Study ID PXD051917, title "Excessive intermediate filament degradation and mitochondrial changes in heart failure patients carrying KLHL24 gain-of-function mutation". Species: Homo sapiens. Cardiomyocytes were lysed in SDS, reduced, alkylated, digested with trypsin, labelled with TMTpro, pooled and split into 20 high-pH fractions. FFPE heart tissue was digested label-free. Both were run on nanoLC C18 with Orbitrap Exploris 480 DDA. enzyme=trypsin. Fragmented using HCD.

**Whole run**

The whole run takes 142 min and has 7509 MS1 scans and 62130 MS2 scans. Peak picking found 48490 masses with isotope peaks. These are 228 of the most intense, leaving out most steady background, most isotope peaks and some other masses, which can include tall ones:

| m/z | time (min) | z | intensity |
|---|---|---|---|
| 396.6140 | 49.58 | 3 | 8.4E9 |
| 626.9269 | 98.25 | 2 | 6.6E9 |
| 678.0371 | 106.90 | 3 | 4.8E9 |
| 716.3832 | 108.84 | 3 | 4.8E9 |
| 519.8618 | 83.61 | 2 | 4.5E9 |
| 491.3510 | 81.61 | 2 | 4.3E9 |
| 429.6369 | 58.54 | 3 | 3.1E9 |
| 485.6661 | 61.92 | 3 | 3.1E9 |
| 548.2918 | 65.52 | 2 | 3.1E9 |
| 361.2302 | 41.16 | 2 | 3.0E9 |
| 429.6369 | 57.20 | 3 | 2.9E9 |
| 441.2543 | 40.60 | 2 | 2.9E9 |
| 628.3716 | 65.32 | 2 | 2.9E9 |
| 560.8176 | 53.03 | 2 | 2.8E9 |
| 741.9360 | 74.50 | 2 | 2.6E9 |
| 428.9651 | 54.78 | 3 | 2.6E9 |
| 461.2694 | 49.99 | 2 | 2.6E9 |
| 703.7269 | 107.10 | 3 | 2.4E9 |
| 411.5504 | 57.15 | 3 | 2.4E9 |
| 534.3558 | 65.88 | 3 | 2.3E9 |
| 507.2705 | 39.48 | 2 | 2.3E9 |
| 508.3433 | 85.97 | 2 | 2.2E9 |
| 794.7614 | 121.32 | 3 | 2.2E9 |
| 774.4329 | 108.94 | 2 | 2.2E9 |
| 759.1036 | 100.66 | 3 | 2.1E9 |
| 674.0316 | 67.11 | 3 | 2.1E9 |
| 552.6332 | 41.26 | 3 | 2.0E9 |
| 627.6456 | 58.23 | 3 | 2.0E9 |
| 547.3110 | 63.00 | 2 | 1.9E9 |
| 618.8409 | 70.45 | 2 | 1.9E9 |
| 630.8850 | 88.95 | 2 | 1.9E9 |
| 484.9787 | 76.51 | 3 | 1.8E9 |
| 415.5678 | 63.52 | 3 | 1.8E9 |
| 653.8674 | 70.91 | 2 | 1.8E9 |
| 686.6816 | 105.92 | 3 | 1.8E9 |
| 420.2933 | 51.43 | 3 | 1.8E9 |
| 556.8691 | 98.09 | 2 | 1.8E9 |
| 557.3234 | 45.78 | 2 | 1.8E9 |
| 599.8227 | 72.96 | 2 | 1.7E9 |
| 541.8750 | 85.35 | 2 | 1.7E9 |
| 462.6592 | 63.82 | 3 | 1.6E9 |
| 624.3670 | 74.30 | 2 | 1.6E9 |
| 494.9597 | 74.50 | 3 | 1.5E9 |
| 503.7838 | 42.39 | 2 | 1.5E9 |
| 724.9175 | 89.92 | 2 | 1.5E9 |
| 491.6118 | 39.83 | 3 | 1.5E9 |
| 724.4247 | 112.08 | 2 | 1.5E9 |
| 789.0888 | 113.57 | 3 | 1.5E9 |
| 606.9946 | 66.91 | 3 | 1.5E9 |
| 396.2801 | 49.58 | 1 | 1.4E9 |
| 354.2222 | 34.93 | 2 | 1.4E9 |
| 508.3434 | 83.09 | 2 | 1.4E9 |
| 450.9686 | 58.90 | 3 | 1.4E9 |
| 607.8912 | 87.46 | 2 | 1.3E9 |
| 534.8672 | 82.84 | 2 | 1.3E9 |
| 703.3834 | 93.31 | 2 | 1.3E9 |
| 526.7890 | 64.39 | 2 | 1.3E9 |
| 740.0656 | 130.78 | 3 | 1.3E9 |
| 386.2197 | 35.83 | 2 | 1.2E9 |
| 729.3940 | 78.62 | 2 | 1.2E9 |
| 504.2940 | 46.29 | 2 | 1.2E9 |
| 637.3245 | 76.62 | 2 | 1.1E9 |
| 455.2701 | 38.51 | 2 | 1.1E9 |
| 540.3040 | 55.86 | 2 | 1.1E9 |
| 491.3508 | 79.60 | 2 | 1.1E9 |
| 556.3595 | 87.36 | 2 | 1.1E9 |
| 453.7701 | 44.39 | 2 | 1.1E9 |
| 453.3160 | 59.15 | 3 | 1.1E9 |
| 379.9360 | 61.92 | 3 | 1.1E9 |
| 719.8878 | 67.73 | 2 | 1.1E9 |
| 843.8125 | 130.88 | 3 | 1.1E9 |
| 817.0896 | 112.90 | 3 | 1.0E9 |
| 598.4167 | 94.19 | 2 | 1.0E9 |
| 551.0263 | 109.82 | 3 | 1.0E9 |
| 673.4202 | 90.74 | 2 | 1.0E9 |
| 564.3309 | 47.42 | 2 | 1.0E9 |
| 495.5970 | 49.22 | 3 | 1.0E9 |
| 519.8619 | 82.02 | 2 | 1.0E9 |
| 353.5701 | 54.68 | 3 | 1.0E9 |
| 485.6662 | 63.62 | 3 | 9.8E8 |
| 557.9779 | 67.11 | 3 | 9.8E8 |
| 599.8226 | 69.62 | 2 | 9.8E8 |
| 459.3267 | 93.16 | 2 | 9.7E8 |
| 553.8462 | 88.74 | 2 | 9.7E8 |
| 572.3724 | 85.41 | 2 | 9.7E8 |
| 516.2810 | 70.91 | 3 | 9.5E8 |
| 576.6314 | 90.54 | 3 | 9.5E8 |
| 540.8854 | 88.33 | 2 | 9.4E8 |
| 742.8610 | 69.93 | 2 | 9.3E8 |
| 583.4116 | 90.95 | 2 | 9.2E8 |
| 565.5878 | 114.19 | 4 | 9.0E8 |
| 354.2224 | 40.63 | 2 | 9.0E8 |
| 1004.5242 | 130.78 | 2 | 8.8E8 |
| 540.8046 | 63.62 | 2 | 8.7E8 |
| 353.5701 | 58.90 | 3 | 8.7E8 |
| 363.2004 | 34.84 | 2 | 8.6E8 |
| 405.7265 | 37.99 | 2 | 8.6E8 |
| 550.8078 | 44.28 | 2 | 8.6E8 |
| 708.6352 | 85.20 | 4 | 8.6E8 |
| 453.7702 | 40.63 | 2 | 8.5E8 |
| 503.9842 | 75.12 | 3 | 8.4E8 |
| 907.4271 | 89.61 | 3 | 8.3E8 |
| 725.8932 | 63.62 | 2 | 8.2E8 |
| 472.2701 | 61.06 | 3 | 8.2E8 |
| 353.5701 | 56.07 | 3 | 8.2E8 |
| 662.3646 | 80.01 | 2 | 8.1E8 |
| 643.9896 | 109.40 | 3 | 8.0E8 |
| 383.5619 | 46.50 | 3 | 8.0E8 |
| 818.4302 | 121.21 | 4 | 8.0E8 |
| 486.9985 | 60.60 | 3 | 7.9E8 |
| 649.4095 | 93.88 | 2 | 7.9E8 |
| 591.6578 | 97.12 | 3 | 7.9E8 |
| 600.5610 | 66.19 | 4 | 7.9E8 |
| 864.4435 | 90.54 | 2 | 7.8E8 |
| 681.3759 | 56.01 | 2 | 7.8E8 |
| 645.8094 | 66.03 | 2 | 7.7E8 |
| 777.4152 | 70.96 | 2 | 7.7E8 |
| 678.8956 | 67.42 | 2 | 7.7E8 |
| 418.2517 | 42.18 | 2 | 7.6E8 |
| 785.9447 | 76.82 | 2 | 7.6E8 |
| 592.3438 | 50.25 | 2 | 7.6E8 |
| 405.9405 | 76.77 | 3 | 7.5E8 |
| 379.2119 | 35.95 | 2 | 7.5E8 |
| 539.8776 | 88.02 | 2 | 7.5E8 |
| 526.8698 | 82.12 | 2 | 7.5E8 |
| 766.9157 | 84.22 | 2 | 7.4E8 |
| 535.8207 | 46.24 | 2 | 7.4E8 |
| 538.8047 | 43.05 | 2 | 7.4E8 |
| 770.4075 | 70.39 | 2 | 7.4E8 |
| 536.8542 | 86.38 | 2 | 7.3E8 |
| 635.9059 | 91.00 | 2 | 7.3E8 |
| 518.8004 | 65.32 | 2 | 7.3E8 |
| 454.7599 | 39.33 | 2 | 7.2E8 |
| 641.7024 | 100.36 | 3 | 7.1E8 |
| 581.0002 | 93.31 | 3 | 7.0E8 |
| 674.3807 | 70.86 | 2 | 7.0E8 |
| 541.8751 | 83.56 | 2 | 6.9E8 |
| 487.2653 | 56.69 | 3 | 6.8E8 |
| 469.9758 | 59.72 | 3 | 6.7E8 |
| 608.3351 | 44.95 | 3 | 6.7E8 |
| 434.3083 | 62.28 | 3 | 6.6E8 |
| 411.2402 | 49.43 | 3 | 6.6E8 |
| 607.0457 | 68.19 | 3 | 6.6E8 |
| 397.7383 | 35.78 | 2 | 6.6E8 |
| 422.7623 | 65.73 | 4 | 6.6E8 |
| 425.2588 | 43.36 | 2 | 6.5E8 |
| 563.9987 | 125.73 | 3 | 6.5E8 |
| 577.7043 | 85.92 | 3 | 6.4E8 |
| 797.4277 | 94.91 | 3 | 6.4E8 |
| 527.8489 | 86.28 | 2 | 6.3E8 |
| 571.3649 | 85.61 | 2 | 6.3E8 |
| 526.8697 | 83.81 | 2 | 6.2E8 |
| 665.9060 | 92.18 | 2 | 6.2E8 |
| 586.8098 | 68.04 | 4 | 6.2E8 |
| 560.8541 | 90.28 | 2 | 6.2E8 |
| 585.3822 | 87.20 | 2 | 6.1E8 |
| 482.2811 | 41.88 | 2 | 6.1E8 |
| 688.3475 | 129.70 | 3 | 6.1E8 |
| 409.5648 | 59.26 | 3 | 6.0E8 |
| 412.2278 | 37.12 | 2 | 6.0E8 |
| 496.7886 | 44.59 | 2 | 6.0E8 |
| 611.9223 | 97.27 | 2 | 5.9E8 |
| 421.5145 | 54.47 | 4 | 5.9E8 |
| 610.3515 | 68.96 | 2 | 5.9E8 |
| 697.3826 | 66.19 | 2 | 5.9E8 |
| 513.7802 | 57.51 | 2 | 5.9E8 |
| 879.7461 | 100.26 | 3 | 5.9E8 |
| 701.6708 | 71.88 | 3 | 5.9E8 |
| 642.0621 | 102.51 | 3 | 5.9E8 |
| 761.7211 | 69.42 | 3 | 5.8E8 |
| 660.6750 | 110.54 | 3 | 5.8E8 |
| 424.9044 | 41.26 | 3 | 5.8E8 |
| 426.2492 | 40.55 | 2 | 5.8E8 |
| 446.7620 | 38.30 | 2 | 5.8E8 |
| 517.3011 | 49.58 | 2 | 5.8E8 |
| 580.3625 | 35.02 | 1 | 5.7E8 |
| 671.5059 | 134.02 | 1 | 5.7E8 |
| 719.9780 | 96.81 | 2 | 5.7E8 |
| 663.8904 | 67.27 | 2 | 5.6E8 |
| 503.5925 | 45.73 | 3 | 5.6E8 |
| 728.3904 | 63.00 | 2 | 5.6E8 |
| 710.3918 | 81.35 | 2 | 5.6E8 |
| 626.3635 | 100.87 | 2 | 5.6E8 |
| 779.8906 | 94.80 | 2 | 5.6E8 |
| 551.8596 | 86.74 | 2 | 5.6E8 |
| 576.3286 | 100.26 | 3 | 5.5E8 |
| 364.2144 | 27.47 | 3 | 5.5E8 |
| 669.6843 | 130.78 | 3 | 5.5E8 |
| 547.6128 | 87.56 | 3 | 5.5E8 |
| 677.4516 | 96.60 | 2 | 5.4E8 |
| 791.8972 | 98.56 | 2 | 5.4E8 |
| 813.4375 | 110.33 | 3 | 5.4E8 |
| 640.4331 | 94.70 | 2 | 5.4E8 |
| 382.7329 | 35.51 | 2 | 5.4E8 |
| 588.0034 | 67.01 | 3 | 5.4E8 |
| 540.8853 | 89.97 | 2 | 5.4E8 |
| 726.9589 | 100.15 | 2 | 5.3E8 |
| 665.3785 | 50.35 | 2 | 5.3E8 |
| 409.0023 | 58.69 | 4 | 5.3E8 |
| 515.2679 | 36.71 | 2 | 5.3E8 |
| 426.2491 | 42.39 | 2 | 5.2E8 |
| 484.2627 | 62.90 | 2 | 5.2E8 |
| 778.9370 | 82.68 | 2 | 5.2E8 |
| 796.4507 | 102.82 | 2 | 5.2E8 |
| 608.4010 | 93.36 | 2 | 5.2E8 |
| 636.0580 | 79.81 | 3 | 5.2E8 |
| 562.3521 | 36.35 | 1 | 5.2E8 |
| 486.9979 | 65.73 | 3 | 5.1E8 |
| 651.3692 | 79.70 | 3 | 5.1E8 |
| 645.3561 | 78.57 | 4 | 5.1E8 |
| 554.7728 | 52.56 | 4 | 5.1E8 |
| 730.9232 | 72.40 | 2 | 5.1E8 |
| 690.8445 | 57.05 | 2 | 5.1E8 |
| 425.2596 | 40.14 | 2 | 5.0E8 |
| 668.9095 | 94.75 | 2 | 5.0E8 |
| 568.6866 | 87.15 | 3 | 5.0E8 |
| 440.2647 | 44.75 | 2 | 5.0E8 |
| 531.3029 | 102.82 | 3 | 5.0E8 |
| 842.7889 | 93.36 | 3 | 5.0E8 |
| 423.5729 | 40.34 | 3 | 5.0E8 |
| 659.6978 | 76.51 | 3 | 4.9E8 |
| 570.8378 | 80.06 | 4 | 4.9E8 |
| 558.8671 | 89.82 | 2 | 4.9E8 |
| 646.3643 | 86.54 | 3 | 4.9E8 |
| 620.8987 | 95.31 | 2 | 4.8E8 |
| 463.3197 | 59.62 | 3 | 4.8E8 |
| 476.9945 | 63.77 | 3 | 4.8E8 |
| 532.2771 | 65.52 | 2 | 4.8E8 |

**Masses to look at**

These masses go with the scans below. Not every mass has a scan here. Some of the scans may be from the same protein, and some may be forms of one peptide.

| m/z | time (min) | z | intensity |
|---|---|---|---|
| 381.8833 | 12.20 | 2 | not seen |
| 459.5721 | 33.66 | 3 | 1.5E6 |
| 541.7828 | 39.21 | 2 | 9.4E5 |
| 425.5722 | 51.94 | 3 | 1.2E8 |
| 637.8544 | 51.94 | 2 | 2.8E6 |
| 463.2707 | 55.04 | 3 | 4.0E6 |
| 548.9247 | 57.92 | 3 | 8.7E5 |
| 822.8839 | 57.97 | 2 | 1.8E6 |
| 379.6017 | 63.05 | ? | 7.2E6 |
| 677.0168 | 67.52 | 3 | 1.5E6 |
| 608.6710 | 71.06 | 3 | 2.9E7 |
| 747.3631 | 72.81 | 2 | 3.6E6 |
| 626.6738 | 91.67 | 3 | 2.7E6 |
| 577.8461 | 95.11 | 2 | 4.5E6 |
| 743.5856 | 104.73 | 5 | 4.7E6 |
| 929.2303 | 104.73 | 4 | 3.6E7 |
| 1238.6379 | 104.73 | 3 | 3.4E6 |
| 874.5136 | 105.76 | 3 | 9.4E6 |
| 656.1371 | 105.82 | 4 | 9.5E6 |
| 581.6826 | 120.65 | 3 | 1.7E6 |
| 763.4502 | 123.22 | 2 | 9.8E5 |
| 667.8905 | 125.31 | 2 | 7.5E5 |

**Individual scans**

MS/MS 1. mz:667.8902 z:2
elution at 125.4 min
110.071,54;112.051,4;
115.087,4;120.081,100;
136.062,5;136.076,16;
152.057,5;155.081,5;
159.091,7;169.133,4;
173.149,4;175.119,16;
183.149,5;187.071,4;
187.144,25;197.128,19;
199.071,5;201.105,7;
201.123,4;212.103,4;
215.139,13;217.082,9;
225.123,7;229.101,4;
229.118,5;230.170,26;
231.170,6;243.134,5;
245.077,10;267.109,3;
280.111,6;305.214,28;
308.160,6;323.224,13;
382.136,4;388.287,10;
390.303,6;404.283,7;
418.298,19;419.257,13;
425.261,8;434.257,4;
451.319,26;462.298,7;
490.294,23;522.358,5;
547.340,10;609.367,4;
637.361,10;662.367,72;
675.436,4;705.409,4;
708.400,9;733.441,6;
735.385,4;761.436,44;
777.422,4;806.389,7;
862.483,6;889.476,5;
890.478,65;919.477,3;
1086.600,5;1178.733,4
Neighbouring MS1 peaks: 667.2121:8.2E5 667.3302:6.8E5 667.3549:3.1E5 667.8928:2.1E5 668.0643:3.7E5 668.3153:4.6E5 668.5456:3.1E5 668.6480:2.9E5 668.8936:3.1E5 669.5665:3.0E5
Proposed peptide: [TMTpro]-IEDVEITLV
Chance of being right: 0.95
Fragment ions:
* 231.17 = y2
* 305.21 = whole tag
* 390.30 = a1
* 418.30 = b1
* 547.34 = b2
* 662.37 = b3
* 733.44 = a4
* 761.44 = b4
* 862.48 = a5
* 890.48 = b5
* 1086.60 = b7-H2O

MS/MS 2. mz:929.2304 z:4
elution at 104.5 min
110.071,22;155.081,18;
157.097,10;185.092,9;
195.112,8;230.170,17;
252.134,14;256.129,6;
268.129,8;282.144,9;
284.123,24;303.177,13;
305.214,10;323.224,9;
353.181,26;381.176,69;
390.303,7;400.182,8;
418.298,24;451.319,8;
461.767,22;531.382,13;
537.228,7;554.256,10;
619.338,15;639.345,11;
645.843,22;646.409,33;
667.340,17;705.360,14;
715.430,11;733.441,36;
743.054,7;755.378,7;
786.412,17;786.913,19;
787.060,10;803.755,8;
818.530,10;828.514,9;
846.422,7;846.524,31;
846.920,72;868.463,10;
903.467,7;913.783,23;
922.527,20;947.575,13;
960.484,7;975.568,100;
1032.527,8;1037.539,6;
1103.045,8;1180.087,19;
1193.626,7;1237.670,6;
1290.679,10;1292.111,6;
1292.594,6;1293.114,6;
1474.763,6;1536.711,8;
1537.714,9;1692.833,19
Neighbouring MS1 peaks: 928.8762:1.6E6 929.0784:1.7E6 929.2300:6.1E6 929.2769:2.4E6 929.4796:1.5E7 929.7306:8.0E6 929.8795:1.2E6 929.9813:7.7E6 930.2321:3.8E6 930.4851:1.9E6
Proposed peptide: [TMTpro]-LLDSLEPPGEPGPSTNIPENDTVDGREEK[TMTpro]
Chance of being right: 0.99
Fragment ions:
* 155.08 = int PG
* 157.10 = int PS-CO
* 185.09 = int PS
* 195.11 = int PP
* 252.13 = int PPG
* 284.12 = int PGE
* 305.21 = whole tag
* 381.18 = int EPPG
* 390.30 = a1
* 400.18 = int PSTN
* 418.30 = b1
* 451.32 = y1
* 461.77 = y5++
* 531.38 = b2
* 554.26 = int PGPSTN
* 619.34 = y8++
* 646.41 = b3
* 715.43 = b4-H2O
* 733.44 = b4
* 787.06 = y19+++
* 818.53 = a5
* 828.51 = b5-H2O
* 846.52 = b5
* 846.92 = y12++
* 903.47 = y13++
* 913.78 = y23+++
* 922.53 = y5
* 947.58 = a6
* 960.48 = y14++
* 975.57 = b6
* 1103.05 = y17++
* 1180.09 = y19++
* 1237.67 = y8
* 1692.83 = y12

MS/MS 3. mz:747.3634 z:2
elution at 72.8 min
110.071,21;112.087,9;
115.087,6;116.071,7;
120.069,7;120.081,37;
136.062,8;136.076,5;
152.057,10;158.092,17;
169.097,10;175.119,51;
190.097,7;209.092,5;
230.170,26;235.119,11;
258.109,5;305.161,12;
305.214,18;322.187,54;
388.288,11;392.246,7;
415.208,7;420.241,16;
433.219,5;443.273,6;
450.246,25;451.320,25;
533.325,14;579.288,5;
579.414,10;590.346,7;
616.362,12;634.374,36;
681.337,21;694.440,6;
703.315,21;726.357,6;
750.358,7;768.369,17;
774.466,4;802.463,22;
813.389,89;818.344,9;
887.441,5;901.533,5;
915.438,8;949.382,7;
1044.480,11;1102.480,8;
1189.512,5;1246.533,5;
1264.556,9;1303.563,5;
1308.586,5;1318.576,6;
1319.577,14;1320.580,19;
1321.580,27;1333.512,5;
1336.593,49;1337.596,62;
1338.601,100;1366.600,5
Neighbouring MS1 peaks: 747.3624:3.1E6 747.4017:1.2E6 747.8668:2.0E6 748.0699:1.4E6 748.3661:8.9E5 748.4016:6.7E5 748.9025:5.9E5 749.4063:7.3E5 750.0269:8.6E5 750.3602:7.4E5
Proposed peptide: [TMTpro]-SSSDSFEQFR
Chance of being right: 0.99
Fragment ions:
* 112.09 = imm(R-NH3)
* 120.08 = imm(F)
* 158.09 = y1-NH3
* 175.12 = y1
* 305.16 = y2-NH3
* 305.21 = whole tag
* 322.19 = y2
* 392.25 = b1
* 433.22 = y3-NH3
* 450.25 = y3
* 579.29 = y4
* 681.34 = b4
* 726.36 = y5
* 750.36 = b5-H2O
* 768.37 = b5
* 813.39 = y6
* 887.44 = a6
* 915.44 = b6
* 1044.48 = b7
* 1102.48 = y9

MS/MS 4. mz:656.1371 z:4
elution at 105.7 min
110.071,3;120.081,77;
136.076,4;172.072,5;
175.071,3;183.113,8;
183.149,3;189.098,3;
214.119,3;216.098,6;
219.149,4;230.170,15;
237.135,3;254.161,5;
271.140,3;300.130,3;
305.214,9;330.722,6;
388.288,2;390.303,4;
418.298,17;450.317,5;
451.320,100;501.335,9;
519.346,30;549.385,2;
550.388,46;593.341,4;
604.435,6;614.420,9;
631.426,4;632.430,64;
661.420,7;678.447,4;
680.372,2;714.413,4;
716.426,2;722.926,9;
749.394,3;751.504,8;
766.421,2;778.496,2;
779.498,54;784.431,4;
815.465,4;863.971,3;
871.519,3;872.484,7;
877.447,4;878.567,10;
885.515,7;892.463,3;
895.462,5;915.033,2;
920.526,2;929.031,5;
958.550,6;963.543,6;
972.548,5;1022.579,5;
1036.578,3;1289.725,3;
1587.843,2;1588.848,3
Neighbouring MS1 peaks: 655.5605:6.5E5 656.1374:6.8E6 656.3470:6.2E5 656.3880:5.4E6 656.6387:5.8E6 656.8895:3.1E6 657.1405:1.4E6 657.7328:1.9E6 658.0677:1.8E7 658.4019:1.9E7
Proposed peptide: [TMTpro]-LTLFVNGQPRPLESSQVK[TMTpro]
Chance of being right: 0.99
Fragment ions:
* 120.08 = imm(F)
* 172.07 = int NG
* 175.07 = int SS
* 214.12 = int VN
* 216.10 = int SQ
* 254.16 = int PR
* 271.14 = int VNG
* 300.13 = int NGQ
* 305.21 = whole tag
* 390.30 = a1
* 418.30 = b1
* 451.32 = y1
* 501.34 = b2-H2O
* 519.35 = b2
* 550.39 = y2
* 593.34 = int PRPLE
* 604.44 = a3
* 614.42 = b3-H2O
* 632.43 = b3
* 661.42 = y3-NH3
* 678.45 = y3
* 680.37 = int PRPLES
* 714.41 = y10-NH3++
* 722.93 = y10++
* 751.50 = a4
* 779.50 = b4
* 815.47 = y12++
* 863.97 = y13-NH3++
* 872.48 = y13++
* 878.57 = b5
* 885.52 = b13++
* 920.53 = b14-NH3++
* 929.03 = b14++
* 963.54 = y6-H2O
* 972.55 = b15++
* 1036.58 = b16++

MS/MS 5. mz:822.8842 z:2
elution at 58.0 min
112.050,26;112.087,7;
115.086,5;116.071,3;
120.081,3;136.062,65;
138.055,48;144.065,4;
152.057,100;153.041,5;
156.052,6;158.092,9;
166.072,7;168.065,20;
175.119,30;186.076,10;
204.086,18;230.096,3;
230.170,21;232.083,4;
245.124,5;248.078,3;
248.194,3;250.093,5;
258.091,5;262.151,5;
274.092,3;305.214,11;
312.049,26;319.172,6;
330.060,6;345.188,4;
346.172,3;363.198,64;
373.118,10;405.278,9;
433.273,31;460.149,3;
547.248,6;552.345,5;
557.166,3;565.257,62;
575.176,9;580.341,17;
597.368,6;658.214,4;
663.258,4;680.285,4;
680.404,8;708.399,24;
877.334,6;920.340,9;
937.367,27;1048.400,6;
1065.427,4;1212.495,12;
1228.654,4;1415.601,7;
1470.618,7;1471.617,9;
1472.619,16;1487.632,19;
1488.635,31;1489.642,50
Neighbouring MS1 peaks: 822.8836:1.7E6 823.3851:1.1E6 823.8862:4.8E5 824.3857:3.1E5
Proposed peptide: [TMTpro]-QFQPC[Carbamidomethyl]DSDTSR
Chance of being right: 0.99
Fragment ions:
* 112.09 = imm(R-NH3)
* 120.08 = imm(F)
* 158.09 = y1-NH3
* 175.12 = y1
* 245.12 = y2-NH3
* 262.15 = y2
* 305.21 = whole tag
* 345.19 = y3-H2O
* 346.17 = y3-NH3
* 363.20 = y3
* 373.12 = int PC[Carbamidomethyl]D
* 405.28 = a1
* 433.27 = b1
* 460.15 = int PC[Carbamidomethyl]DS
* 547.25 = y5-H2O
* 552.35 = a2
* 565.26 = y5
* 575.18 = int PC[Carbamidomethyl]DSD
* 580.34 = b2
* 663.26 = y6-NH3
* 680.29 = y6
* 680.40 = a3
* 708.40 = b3
* 920.34 = y8-NH3
* 937.37 = y8
* 1048.40 = y9-NH3
* 1065.43 = y9
* 1212.50 = y10

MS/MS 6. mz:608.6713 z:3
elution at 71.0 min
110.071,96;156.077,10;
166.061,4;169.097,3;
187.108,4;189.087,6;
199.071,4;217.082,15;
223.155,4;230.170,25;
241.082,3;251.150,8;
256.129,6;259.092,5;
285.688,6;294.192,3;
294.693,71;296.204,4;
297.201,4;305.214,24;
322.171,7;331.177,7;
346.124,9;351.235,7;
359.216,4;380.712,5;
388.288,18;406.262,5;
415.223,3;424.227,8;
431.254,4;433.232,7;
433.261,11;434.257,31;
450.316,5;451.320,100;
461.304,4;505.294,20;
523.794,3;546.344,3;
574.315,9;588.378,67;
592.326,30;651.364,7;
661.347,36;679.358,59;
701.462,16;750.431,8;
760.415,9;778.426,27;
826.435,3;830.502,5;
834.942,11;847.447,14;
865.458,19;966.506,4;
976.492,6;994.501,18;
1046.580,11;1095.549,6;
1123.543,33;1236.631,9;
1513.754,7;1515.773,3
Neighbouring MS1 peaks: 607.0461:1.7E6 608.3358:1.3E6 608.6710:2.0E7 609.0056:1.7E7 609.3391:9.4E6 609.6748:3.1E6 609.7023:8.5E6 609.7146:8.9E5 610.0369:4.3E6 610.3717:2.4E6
Proposed peptide: [TMTpro]-EASSVSEELHK[TMTpro]
Chance of being right: 0.99
Fragment ions:
* 110.07 = imm(H)
* 169.10 = int SV-H2O
* 187.11 = int SV
* 189.09 = int SE-CO
* 199.07 = int SE-H2O
* 217.08 = int SE
* 223.16 = int LH-CO
* 241.08 = int EE-H2O
* 251.15 = int LH
* 259.09 = int EE
* 294.69 = y2++
* 305.21 = whole tag
* 346.12 = int SEE
* 351.24 = y3++
* 406.26 = a1
* 434.26 = b1
* 451.32 = y1
* 505.29 = b2
* 523.79 = y6++
* 574.32 = b3-H2O
* 588.38 = y2
* 592.33 = b3
* 651.36 = a4
* 661.35 = b4-H2O
* 679.36 = b4
* 701.46 = y3
* 750.43 = a5
* 760.42 = b5-H2O
* 778.43 = b5
* 830.50 = y4
* 847.45 = b6-H2O
* 865.46 = b6
* 966.51 = a7
* 976.49 = b7-H2O
* 994.50 = b7
* 1046.58 = y6
* 1095.55 = a8
* 1123.54 = b8
* 1236.63 = b9

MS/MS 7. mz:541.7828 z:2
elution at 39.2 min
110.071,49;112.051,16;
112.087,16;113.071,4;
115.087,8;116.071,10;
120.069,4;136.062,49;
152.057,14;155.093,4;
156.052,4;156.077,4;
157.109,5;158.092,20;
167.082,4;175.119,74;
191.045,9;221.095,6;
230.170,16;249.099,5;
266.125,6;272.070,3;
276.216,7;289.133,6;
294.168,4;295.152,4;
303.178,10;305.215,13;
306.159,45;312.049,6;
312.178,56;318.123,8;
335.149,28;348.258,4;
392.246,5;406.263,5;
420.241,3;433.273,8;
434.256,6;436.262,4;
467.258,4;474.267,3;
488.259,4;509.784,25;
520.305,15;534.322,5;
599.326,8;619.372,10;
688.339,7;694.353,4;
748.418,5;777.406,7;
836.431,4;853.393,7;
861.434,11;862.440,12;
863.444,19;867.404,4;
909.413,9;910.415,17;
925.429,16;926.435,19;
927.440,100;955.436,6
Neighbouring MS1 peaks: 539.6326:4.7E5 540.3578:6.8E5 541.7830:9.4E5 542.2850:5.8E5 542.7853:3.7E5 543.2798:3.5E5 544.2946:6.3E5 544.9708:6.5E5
Proposed peptide: [TMTpro]-SGAVEC[Carbamidomethyl]R
Chance of being right: 0.95
Fragment ions:
* 112.09 = imm(R-NH3)
* 157.11 = y1-H2O
* 158.09 = y1-NH3
* 175.12 = y1
* 305.22 = whole tag
* 318.12 = y2-NH3
* 335.15 = y2
* 392.25 = b1
* 520.31 = b3
* 619.37 = b4
* 748.42 = b5

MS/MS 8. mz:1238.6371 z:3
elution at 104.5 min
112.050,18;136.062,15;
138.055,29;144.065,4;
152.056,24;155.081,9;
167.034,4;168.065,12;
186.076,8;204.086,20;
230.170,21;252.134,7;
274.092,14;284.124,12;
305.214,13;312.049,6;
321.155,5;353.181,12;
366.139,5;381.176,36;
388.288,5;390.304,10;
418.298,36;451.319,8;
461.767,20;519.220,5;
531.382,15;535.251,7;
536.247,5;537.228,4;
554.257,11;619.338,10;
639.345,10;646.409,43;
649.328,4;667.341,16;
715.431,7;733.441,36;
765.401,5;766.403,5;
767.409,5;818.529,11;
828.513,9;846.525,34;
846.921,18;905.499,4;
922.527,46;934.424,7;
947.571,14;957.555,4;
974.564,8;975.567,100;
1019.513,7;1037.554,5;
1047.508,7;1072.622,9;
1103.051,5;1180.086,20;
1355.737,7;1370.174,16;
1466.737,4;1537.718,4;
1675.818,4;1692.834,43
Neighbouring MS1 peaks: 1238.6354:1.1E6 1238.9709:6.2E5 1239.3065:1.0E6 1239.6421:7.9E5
Same neutral mass as scan 2, at another charge and at about the same time. The peaks in common include scan 2's y1, y5, y5++, y8++, y12, y12++, y17++ and y19++.
Proposed peptide: [TMTpro]-LLDSLEPPGEPGPSTNIPENDTVDGREEK[TMTpro]
Chance of being right: 0.99
Fragment ions:
* 155.08 = int PG
* 252.13 = int PPG
* 284.12 = int PGE
* 305.21 = whole tag
* 381.18 = int EPPG
* 390.30 = a1
* 418.30 = b1
* 451.32 = y1
* 461.77 = y5++
* 531.38 = b2
* 535.25 = int PPGEPG
* 554.26 = int PGPSTN
* 619.34 = y8++
* 646.41 = b3
* 715.43 = b4-H2O
* 733.44 = b4
* 818.53 = a5
* 828.51 = b5-H2O
* 846.53 = b5
* 846.92 = y12++
* 905.50 = y5-NH3
* 922.53 = y5
* 947.57 = a6
* 957.56 = b6-H2O
* 975.57 = b6
* 1037.55 = y6
* 1072.62 = b7
* 1103.05 = y17++
* 1180.09 = y19++
* 1355.74 = b10
* 1370.17 = y23++
* 1466.74 = y10
* 1675.82 = y12-NH3
* 1692.83 = y12

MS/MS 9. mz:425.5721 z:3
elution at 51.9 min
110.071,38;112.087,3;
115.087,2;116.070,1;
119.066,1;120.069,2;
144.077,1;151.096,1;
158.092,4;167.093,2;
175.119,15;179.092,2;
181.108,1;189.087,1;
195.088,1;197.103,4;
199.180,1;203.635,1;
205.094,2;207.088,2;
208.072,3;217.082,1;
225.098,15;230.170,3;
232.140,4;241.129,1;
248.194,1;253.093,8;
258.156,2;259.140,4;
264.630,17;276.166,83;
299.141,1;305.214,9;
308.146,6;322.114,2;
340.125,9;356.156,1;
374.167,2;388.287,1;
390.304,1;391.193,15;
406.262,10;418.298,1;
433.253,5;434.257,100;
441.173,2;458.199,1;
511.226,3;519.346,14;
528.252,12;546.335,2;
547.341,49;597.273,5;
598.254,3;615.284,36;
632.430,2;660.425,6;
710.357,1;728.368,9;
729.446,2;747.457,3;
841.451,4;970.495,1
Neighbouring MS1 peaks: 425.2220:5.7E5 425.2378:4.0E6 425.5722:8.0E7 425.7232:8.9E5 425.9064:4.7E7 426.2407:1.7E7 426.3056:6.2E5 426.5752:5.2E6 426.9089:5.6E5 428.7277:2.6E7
Proposed peptide: [TMTpro]-EIISHDTR
Chance of being right: 0.99
Fragment ions:
* 110.07 = imm(H)
* 112.09 = imm(R-NH3)
* 158.09 = y1-NH3
* 175.12 = y1
* 189.09 = int DT-CO
* 197.10 = int SH-CO
* 207.09 = int SH-H2O
* 217.08 = int DT
* 225.10 = int SH
* 253.09 = int HD
* 258.16 = y2-H2O
* 259.14 = y2-NH3
* 264.63 = y4++
* 276.17 = y2
* 299.14 = y5-H2O++
* 305.21 = whole tag
* 308.15 = y5++
* 322.11 = int SHD-H2O
* 340.13 = int SHD
* 374.17 = y3-NH3
* 391.19 = y3
* 406.26 = a1
* 434.26 = b1
* 441.17 = int SHDT
* 511.23 = y4-NH3
* 519.35 = a2
* 528.25 = y4
* 547.34 = b2
* 597.27 = y5-H2O
* 598.25 = y5-NH3
* 615.28 = y5
* 632.43 = a3
* 660.43 = b3
* 710.36 = y6-H2O
* 728.37 = y6
* 729.45 = b4-H2O
* 747.46 = b4
* 841.45 = y7

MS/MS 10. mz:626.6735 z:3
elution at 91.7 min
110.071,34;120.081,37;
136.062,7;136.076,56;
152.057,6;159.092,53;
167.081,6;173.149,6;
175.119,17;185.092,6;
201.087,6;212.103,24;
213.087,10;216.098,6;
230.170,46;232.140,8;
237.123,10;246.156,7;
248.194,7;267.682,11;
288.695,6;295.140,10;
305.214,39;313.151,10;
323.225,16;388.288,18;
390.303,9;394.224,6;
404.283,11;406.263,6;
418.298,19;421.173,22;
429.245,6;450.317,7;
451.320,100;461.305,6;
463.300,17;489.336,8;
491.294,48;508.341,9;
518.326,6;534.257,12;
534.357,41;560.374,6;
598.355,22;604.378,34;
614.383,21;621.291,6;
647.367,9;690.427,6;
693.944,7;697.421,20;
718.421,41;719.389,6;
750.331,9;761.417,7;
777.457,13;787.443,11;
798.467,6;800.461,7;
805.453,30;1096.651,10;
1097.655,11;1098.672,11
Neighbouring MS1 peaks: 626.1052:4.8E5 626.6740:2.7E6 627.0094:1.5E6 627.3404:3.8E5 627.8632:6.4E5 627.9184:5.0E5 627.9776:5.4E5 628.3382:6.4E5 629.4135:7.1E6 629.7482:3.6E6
Proposed peptide: [TMTpro]-WLNSPNTYM[Oxidation]K[TMTpro]
Chance of being right: 0.99
Fragment ions:
* 136.08 = imm(Y)
* 159.09 = imm(W)
* 295.14 = int PNT-H2O
* 305.21 = whole tag
* 313.15 = int PNT
* 451.32 = y1
* 463.30 = a1
* 491.29 = b1
* 534.36 = y2-CH4SO
* 598.36 = y2
* 604.38 = b2
* 690.43 = a3
* 697.42 = y3-CH4SO
* 718.42 = b3
* 761.42 = y3
* 777.46 = a4
* 787.44 = b4-H2O
* 798.47 = y4-CH4SO
* 805.45 = b4

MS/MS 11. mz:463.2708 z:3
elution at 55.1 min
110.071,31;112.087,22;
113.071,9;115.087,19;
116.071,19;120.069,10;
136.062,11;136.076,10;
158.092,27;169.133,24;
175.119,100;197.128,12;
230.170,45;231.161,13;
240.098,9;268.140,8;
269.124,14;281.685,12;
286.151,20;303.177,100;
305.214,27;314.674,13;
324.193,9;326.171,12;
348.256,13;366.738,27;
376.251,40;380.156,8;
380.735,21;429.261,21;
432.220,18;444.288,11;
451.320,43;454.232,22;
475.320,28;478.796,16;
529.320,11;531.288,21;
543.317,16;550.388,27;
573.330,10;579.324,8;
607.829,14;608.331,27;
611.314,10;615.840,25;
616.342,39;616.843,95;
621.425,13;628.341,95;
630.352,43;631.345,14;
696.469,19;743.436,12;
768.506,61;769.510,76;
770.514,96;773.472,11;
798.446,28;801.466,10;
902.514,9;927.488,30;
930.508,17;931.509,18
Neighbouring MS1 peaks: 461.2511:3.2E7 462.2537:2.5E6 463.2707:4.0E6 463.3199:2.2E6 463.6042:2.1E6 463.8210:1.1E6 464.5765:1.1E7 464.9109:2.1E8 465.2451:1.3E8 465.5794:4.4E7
Proposed peptide: [TMTpro]-REGLPVEQR
Chance of being right: 0.99
Fragment ions:
* 112.09 = imm(R-NH3)
* 158.09 = y1-NH3
* 175.12 = y1
* 231.16 = b1++
* 286.15 = y2-NH3
* 303.18 = y2
* 305.21 = whole tag
* 314.67 = y5++
* 324.19 = b3++
* 326.17 = int PVE
* 380.74 = b4++
* 429.26 = b5++
* 432.22 = y3
* 454.23 = int PVEQ
* 478.80 = b6++
* 531.29 = y4
* 543.32 = b7++
* 573.33 = b2-NH3
* 611.31 = y5-NH3
* 628.34 = y5
* 630.35 = b3-NH3
* 743.44 = b4-NH3
* 798.45 = y7
* 927.49 = y8

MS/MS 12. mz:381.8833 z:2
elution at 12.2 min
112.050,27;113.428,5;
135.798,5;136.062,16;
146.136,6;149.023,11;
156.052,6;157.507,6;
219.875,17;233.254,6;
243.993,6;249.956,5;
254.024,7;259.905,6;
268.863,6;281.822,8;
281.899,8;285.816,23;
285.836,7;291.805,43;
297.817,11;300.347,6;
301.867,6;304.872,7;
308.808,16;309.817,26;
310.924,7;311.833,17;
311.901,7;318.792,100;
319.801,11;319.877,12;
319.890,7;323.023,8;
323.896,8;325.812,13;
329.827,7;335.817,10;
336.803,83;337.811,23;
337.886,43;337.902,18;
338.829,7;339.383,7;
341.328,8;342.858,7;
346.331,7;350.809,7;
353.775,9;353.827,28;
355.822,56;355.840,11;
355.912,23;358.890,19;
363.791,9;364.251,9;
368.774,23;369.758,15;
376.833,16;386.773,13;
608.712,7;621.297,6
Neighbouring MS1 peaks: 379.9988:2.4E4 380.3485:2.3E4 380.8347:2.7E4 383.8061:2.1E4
Proposed peptide: no confident match

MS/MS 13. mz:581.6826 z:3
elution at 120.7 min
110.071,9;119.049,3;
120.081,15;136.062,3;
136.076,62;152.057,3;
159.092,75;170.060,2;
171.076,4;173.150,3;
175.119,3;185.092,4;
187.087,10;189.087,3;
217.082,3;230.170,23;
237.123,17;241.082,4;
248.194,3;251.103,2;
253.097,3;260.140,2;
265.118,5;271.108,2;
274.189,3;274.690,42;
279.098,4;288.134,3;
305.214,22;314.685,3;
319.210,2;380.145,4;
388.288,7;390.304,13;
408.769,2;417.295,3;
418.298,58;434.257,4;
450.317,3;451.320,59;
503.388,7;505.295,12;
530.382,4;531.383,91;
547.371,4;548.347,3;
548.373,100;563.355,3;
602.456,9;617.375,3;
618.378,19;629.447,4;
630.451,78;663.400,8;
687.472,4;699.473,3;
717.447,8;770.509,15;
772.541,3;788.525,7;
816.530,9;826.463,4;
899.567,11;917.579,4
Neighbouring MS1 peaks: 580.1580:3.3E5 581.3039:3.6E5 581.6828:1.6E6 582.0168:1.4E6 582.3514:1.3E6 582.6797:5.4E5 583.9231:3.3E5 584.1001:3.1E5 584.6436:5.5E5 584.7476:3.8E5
Proposed peptide: [TMTpro]-LLVWTYDPK[TMTpro]
Chance of being right: 0.99
Fragment ions:
* 136.08 = imm(Y)
* 159.09 = imm(W)
* 237.12 = int TY-CO
* 251.10 = int YD-CO
* 260.14 = int WT-CO
* 265.12 = int TY
* 274.69 = y2++
* 279.10 = int YD
* 288.13 = int WT
* 305.21 = whole tag
* 380.15 = int TYD
* 390.30 = a1
* 418.30 = b1
* 451.32 = y1
* 503.39 = a2
* 531.38 = b2
* 548.37 = y2
* 602.46 = a3
* 630.45 = b3
* 663.40 = y3
* 816.53 = b4
* 826.46 = y4
* 899.57 = b5-H2O
* 917.58 = b5

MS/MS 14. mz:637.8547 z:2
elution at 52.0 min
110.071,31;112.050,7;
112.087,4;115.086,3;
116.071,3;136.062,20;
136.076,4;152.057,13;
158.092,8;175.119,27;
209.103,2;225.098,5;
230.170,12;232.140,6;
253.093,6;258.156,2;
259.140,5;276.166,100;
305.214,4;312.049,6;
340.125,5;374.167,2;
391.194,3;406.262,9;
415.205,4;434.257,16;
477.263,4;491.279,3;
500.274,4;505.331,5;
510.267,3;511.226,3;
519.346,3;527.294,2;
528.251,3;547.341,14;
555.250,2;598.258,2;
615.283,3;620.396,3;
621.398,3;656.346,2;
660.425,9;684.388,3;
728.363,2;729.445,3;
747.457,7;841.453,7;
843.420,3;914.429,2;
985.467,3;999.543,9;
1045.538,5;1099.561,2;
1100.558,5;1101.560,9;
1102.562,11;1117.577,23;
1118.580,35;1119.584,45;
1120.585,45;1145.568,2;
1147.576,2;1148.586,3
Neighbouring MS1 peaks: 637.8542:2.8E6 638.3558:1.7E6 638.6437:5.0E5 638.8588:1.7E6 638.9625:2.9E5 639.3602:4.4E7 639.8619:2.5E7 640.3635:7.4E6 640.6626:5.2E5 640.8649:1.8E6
The same neutral mass as scan 9, at another charge and at about the same time. Shared peaks include that scan's b4, y1, y2, y3, y4, y5, y6 and y7.
Proposed peptide: [TMTpro]-EIISHDTR
Chance of being right: 0.99
Fragment ions:
* 110.07 = imm(H)
* 112.09 = imm(R-NH3)
* 158.09 = y1-NH3
* 175.12 = y1
* 225.10 = int SH
* 253.09 = int HD
* 258.16 = y2-H2O
* 259.14 = y2-NH3
* 276.17 = y2
* 305.21 = whole tag
* 340.13 = int SHD
* 374.17 = y3-NH3
* 391.19 = y3
* 406.26 = a1
* 434.26 = b1
* 500.27 = b6++
* 511.23 = y4-NH3
* 519.35 = a2
* 528.25 = y4
* 547.34 = b2
* 598.26 = y5-NH3
* 615.28 = y5
* 660.43 = b3
* 728.36 = y6
* 729.45 = b4-H2O
* 747.46 = b4
* 841.45 = y7
* 999.54 = b6

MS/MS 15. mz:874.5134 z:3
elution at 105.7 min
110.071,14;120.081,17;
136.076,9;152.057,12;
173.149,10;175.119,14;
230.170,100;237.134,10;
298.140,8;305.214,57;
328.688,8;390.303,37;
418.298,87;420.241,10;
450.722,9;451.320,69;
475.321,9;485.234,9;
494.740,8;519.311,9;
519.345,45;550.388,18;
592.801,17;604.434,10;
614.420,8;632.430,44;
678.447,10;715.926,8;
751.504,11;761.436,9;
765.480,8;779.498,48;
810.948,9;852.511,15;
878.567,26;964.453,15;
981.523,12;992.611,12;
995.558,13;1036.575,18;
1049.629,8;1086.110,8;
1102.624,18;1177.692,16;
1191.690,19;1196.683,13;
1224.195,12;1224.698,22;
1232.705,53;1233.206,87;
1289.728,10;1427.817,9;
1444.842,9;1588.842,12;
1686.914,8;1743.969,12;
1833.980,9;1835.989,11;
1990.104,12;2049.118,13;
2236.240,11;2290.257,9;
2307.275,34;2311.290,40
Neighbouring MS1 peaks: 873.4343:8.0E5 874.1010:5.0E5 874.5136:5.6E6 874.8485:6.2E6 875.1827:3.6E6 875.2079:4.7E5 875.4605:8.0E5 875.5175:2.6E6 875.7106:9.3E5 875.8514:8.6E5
The same neutral mass as scan 4, at another charge and at about the same time. Shared peaks include that scan's b2, b3, b4, b5, b16++, y1, y2 and y3.
Proposed peptide: [TMTpro]-LTLFVNGQPRPLESSQVK[TMTpro]
Chance of being right: 0.99
Fragment ions:
* 120.08 = imm(F)
* 305.21 = whole tag
* 390.30 = a1
* 418.30 = b1
* 451.32 = y1
* 519.35 = b2
* 550.39 = y2
* 604.43 = a3
* 614.42 = b3-H2O
* 632.43 = b3
* 678.45 = y3
* 715.93 = b10++
* 751.50 = a4
* 765.48 = y4
* 779.50 = b4
* 852.51 = y5
* 878.57 = b5
* 992.61 = b6
* 995.56 = y15++
* 1036.58 = b16++
* 1049.63 = b7
* 1086.11 = b17++
* 1102.62 = y17++
* 1177.69 = b8
* 1191.69 = y8
* 1427.82 = y10-NH3
* 1444.84 = y10
* 1743.97 = y13
* 1990.10 = y15

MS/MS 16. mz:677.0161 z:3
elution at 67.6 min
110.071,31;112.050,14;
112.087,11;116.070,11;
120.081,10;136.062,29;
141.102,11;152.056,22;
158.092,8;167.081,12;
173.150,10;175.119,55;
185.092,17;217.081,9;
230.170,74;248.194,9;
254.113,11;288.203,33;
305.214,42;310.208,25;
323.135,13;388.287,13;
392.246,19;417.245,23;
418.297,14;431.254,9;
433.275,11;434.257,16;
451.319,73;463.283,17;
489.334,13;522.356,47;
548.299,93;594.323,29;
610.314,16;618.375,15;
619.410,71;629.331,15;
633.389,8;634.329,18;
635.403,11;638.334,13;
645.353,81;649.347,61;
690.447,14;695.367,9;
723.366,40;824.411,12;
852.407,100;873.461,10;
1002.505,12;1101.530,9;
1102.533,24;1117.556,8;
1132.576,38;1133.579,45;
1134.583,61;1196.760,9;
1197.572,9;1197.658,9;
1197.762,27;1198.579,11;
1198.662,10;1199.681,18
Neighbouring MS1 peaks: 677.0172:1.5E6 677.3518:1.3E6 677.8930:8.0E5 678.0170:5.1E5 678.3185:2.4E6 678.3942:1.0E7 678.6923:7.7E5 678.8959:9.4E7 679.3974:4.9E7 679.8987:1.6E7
Proposed peptide: [TMTpro]-SAMEEPSSSEAPAK[TMTpro]
Chance of being right: 0.99
Fragment ions:
* 305.21 = whole tag
* 310.21 = y3++
* 392.25 = b1
* 451.32 = y1
* 463.28 = b2
* 522.36 = y2
* 594.32 = b3
* 619.41 = y3
* 690.45 = y4
* 695.37 = a4
* 723.37 = b4
* 824.41 = a5
* 852.41 = b5

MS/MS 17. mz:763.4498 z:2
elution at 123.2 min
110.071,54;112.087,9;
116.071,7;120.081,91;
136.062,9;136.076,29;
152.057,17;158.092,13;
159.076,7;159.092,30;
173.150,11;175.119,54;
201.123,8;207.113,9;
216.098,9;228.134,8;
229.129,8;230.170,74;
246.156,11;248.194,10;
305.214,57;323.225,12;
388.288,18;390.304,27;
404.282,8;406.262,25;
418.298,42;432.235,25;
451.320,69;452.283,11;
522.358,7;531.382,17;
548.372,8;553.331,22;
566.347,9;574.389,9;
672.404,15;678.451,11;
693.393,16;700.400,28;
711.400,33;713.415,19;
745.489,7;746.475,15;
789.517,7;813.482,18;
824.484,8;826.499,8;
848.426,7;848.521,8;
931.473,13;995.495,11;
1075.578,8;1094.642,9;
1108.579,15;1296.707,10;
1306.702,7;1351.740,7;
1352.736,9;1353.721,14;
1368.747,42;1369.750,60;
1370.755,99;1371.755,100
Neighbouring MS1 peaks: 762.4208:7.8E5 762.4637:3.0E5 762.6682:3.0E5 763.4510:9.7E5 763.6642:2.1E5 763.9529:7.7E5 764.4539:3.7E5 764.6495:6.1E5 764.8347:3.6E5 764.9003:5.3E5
Proposed peptide: [TMTpro]-TFFLFDK[TMTpro]
Chance of being right: 0.99
Fragment ions:
* 120.08 = imm(F)
* 305.21 = whole tag
* 406.26 = b1
* 451.32 = y1
* 553.33 = b2
* 566.35 = y2
* 672.40 = a3
* 700.40 = b3
* 713.42 = y3
* 813.48 = b4
* 826.50 = y4
* 1075.58 = b6
Probable co-eluting peptide: [TMTpro]-LLFSTVEWAR, 2+, precursor 763.44. Ions: y1 175.12, y2 246.16, y3 432.24, b2 531.38, b3 678.45, y7 848.43, y8 995.50, b7 1094.64, y9 1108.58

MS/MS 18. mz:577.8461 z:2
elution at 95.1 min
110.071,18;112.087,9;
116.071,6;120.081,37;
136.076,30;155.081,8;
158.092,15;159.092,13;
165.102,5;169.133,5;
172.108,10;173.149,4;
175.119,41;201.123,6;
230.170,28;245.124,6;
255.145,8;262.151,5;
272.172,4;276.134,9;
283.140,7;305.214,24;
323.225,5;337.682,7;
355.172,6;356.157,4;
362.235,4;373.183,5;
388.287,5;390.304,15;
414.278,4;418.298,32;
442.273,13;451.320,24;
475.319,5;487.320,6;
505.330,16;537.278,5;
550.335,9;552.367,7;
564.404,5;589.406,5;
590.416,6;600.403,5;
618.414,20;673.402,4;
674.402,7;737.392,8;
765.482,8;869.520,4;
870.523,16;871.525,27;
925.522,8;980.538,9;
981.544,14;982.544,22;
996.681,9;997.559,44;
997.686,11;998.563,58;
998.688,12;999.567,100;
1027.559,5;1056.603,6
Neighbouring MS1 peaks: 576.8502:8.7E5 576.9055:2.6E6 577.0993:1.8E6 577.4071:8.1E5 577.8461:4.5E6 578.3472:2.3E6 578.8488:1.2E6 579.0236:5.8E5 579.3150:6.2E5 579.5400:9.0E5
Proposed peptide: [TMTpro]-LSLFQSR
Chance of being right: 0.99
Fragment ions:
* 112.09 = imm(R-NH3)
* 120.08 = imm(F)
* 158.09 = y1-NH3
* 175.12 = y1
* 245.12 = y2-NH3
* 262.15 = y2
* 305.21 = whole tag
* 373.18 = y3-NH3
* 390.30 = a1
* 418.30 = b1
* 487.32 = b2-H2O
* 505.33 = b2
* 537.28 = y4
* 590.42 = a3
* 600.40 = b3-H2O
* 618.41 = b3
* 737.39 = y6
* 765.48 = b4

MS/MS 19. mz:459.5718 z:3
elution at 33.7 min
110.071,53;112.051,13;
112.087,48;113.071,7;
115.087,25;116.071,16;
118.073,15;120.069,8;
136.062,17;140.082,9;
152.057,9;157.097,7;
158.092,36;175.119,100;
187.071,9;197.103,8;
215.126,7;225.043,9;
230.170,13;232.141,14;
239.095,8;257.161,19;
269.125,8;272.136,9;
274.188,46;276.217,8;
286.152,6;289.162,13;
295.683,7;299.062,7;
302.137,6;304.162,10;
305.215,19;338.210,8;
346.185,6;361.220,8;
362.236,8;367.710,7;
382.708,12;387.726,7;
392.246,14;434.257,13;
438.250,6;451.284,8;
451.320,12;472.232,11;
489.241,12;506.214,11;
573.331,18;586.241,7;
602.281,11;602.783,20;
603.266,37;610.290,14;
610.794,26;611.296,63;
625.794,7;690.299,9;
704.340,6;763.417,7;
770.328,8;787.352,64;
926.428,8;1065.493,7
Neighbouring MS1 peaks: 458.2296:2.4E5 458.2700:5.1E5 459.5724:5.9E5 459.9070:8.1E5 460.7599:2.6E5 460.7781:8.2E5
Proposed peptide: [TMTpro]-ERPSPC[Carbamidomethyl]NGR
Chance of being right: 0.99
Fragment ions:
* 112.09 = imm(R-NH3)
* 158.09 = y1-NH3
* 175.12 = y1
* 232.14 = y2
* 295.68 = b2++
* 302.14 = y5++
* 305.22 = whole tag
* 346.19 = y3
* 387.73 = b4++
* 434.26 = b1
* 438.25 = int RPSP
* 472.23 = y8++
* 506.21 = y4
* 573.33 = b2-NH3
* 586.24 = y5-NH3
* 603.27 = y5
* 690.30 = y6
* 770.33 = y7-NH3
* 787.35 = y7
* 926.43 = y8-NH3

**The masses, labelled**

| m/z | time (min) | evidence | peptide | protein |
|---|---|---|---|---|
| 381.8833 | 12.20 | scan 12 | unlabelled | - |
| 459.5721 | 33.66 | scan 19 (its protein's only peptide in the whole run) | [TMTpro]-ERPSPC[Carbamidomethyl]NGR | DCAF1 (rests on one peptide) |
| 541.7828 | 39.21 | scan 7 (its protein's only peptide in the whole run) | [TMTpro]-SGAVEC[Carbamidomethyl]R | NELL1 (rests on one peptide) |
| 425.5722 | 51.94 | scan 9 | [TMTpro]-EIISHDTR | CYB5R3 |
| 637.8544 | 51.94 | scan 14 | [TMTpro]-EIISHDTR | CYB5R3 |
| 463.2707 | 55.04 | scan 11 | [TMTpro]-REGLPVEQR | FTO |
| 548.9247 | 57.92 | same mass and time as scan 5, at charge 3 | [TMTpro]-QFQPC[Carbamidomethyl]DSDTSR | FCHSD2 |
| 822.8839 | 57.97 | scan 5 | [TMTpro]-QFQPC[Carbamidomethyl]DSDTSR | FCHSD2 |
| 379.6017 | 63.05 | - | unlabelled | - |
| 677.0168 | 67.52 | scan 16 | [TMTpro]-SAMEEPSSSEAPAK[TMTpro] | PLEKHG3 |
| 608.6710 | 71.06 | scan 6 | [TMTpro]-EASSVSEELHK[TMTpro] | FTO |
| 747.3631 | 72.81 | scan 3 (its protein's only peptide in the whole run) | [TMTpro]-SSSDSFEQFR | BRD4 (rests on one peptide) |
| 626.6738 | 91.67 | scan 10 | [TMTpro]-WLNSPNTYM[Oxidation]K[TMTpro] | ADD3 |
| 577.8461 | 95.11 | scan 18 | [TMTpro]-LSLFQSR | FCHSD2 |
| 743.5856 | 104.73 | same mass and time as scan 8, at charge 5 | [TMTpro]-LLDSLEPPGEPGPSTNIPENDTVDGREEK[TMTpro] | TFG |
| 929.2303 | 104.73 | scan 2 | [TMTpro]-LLDSLEPPGEPGPSTNIPENDTVDGREEK[TMTpro] | TFG |
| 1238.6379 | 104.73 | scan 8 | [TMTpro]-LLDSLEPPGEPGPSTNIPENDTVDGREEK[TMTpro] | TFG |
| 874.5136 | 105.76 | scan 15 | [TMTpro]-LTLFVNGQPRPLESSQVK[TMTpro] | TFG |
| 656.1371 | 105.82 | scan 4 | [TMTpro]-LTLFVNGQPRPLESSQVK[TMTpro] | TFG |
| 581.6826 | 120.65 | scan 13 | [TMTpro]-LLVWTYDPK[TMTpro] | TUBGCP3 |
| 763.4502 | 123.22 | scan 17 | [TMTpro]-TFFLFDK[TMTpro] | PLEKHG3 |
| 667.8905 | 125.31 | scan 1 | [TMTpro]-IEDVEITLV | FCHSD2 |

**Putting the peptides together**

- Scans 1, 5 and 18: 3 peptides of F-BAR and double SH3 domains protein 2 (FCHSD2, O94868). These scans cover residues 177-183, 300-310 and 732-740 of its 740 residues.
- Scans 2, 4, 8 and 15: 2 peptides of Protein TFG (TFG, Q92734). These scans cover residues 86-103 and 119-147 of its 400 residues.
- Scans 6 and 11: 2 peptides of Alpha-ketoglutarate-dependent dioxygenase FTO (FTO, Q9C0B1). These scans cover residues 53-63 and 423-431 of its 505 residues.
- Scans 16 and 17: 2 peptides of Pleckstrin homology domain-containing family G member 3 (PLEKHG3, A1L390). These scans cover residues 34-47 and 319-325 of its 1219 residues.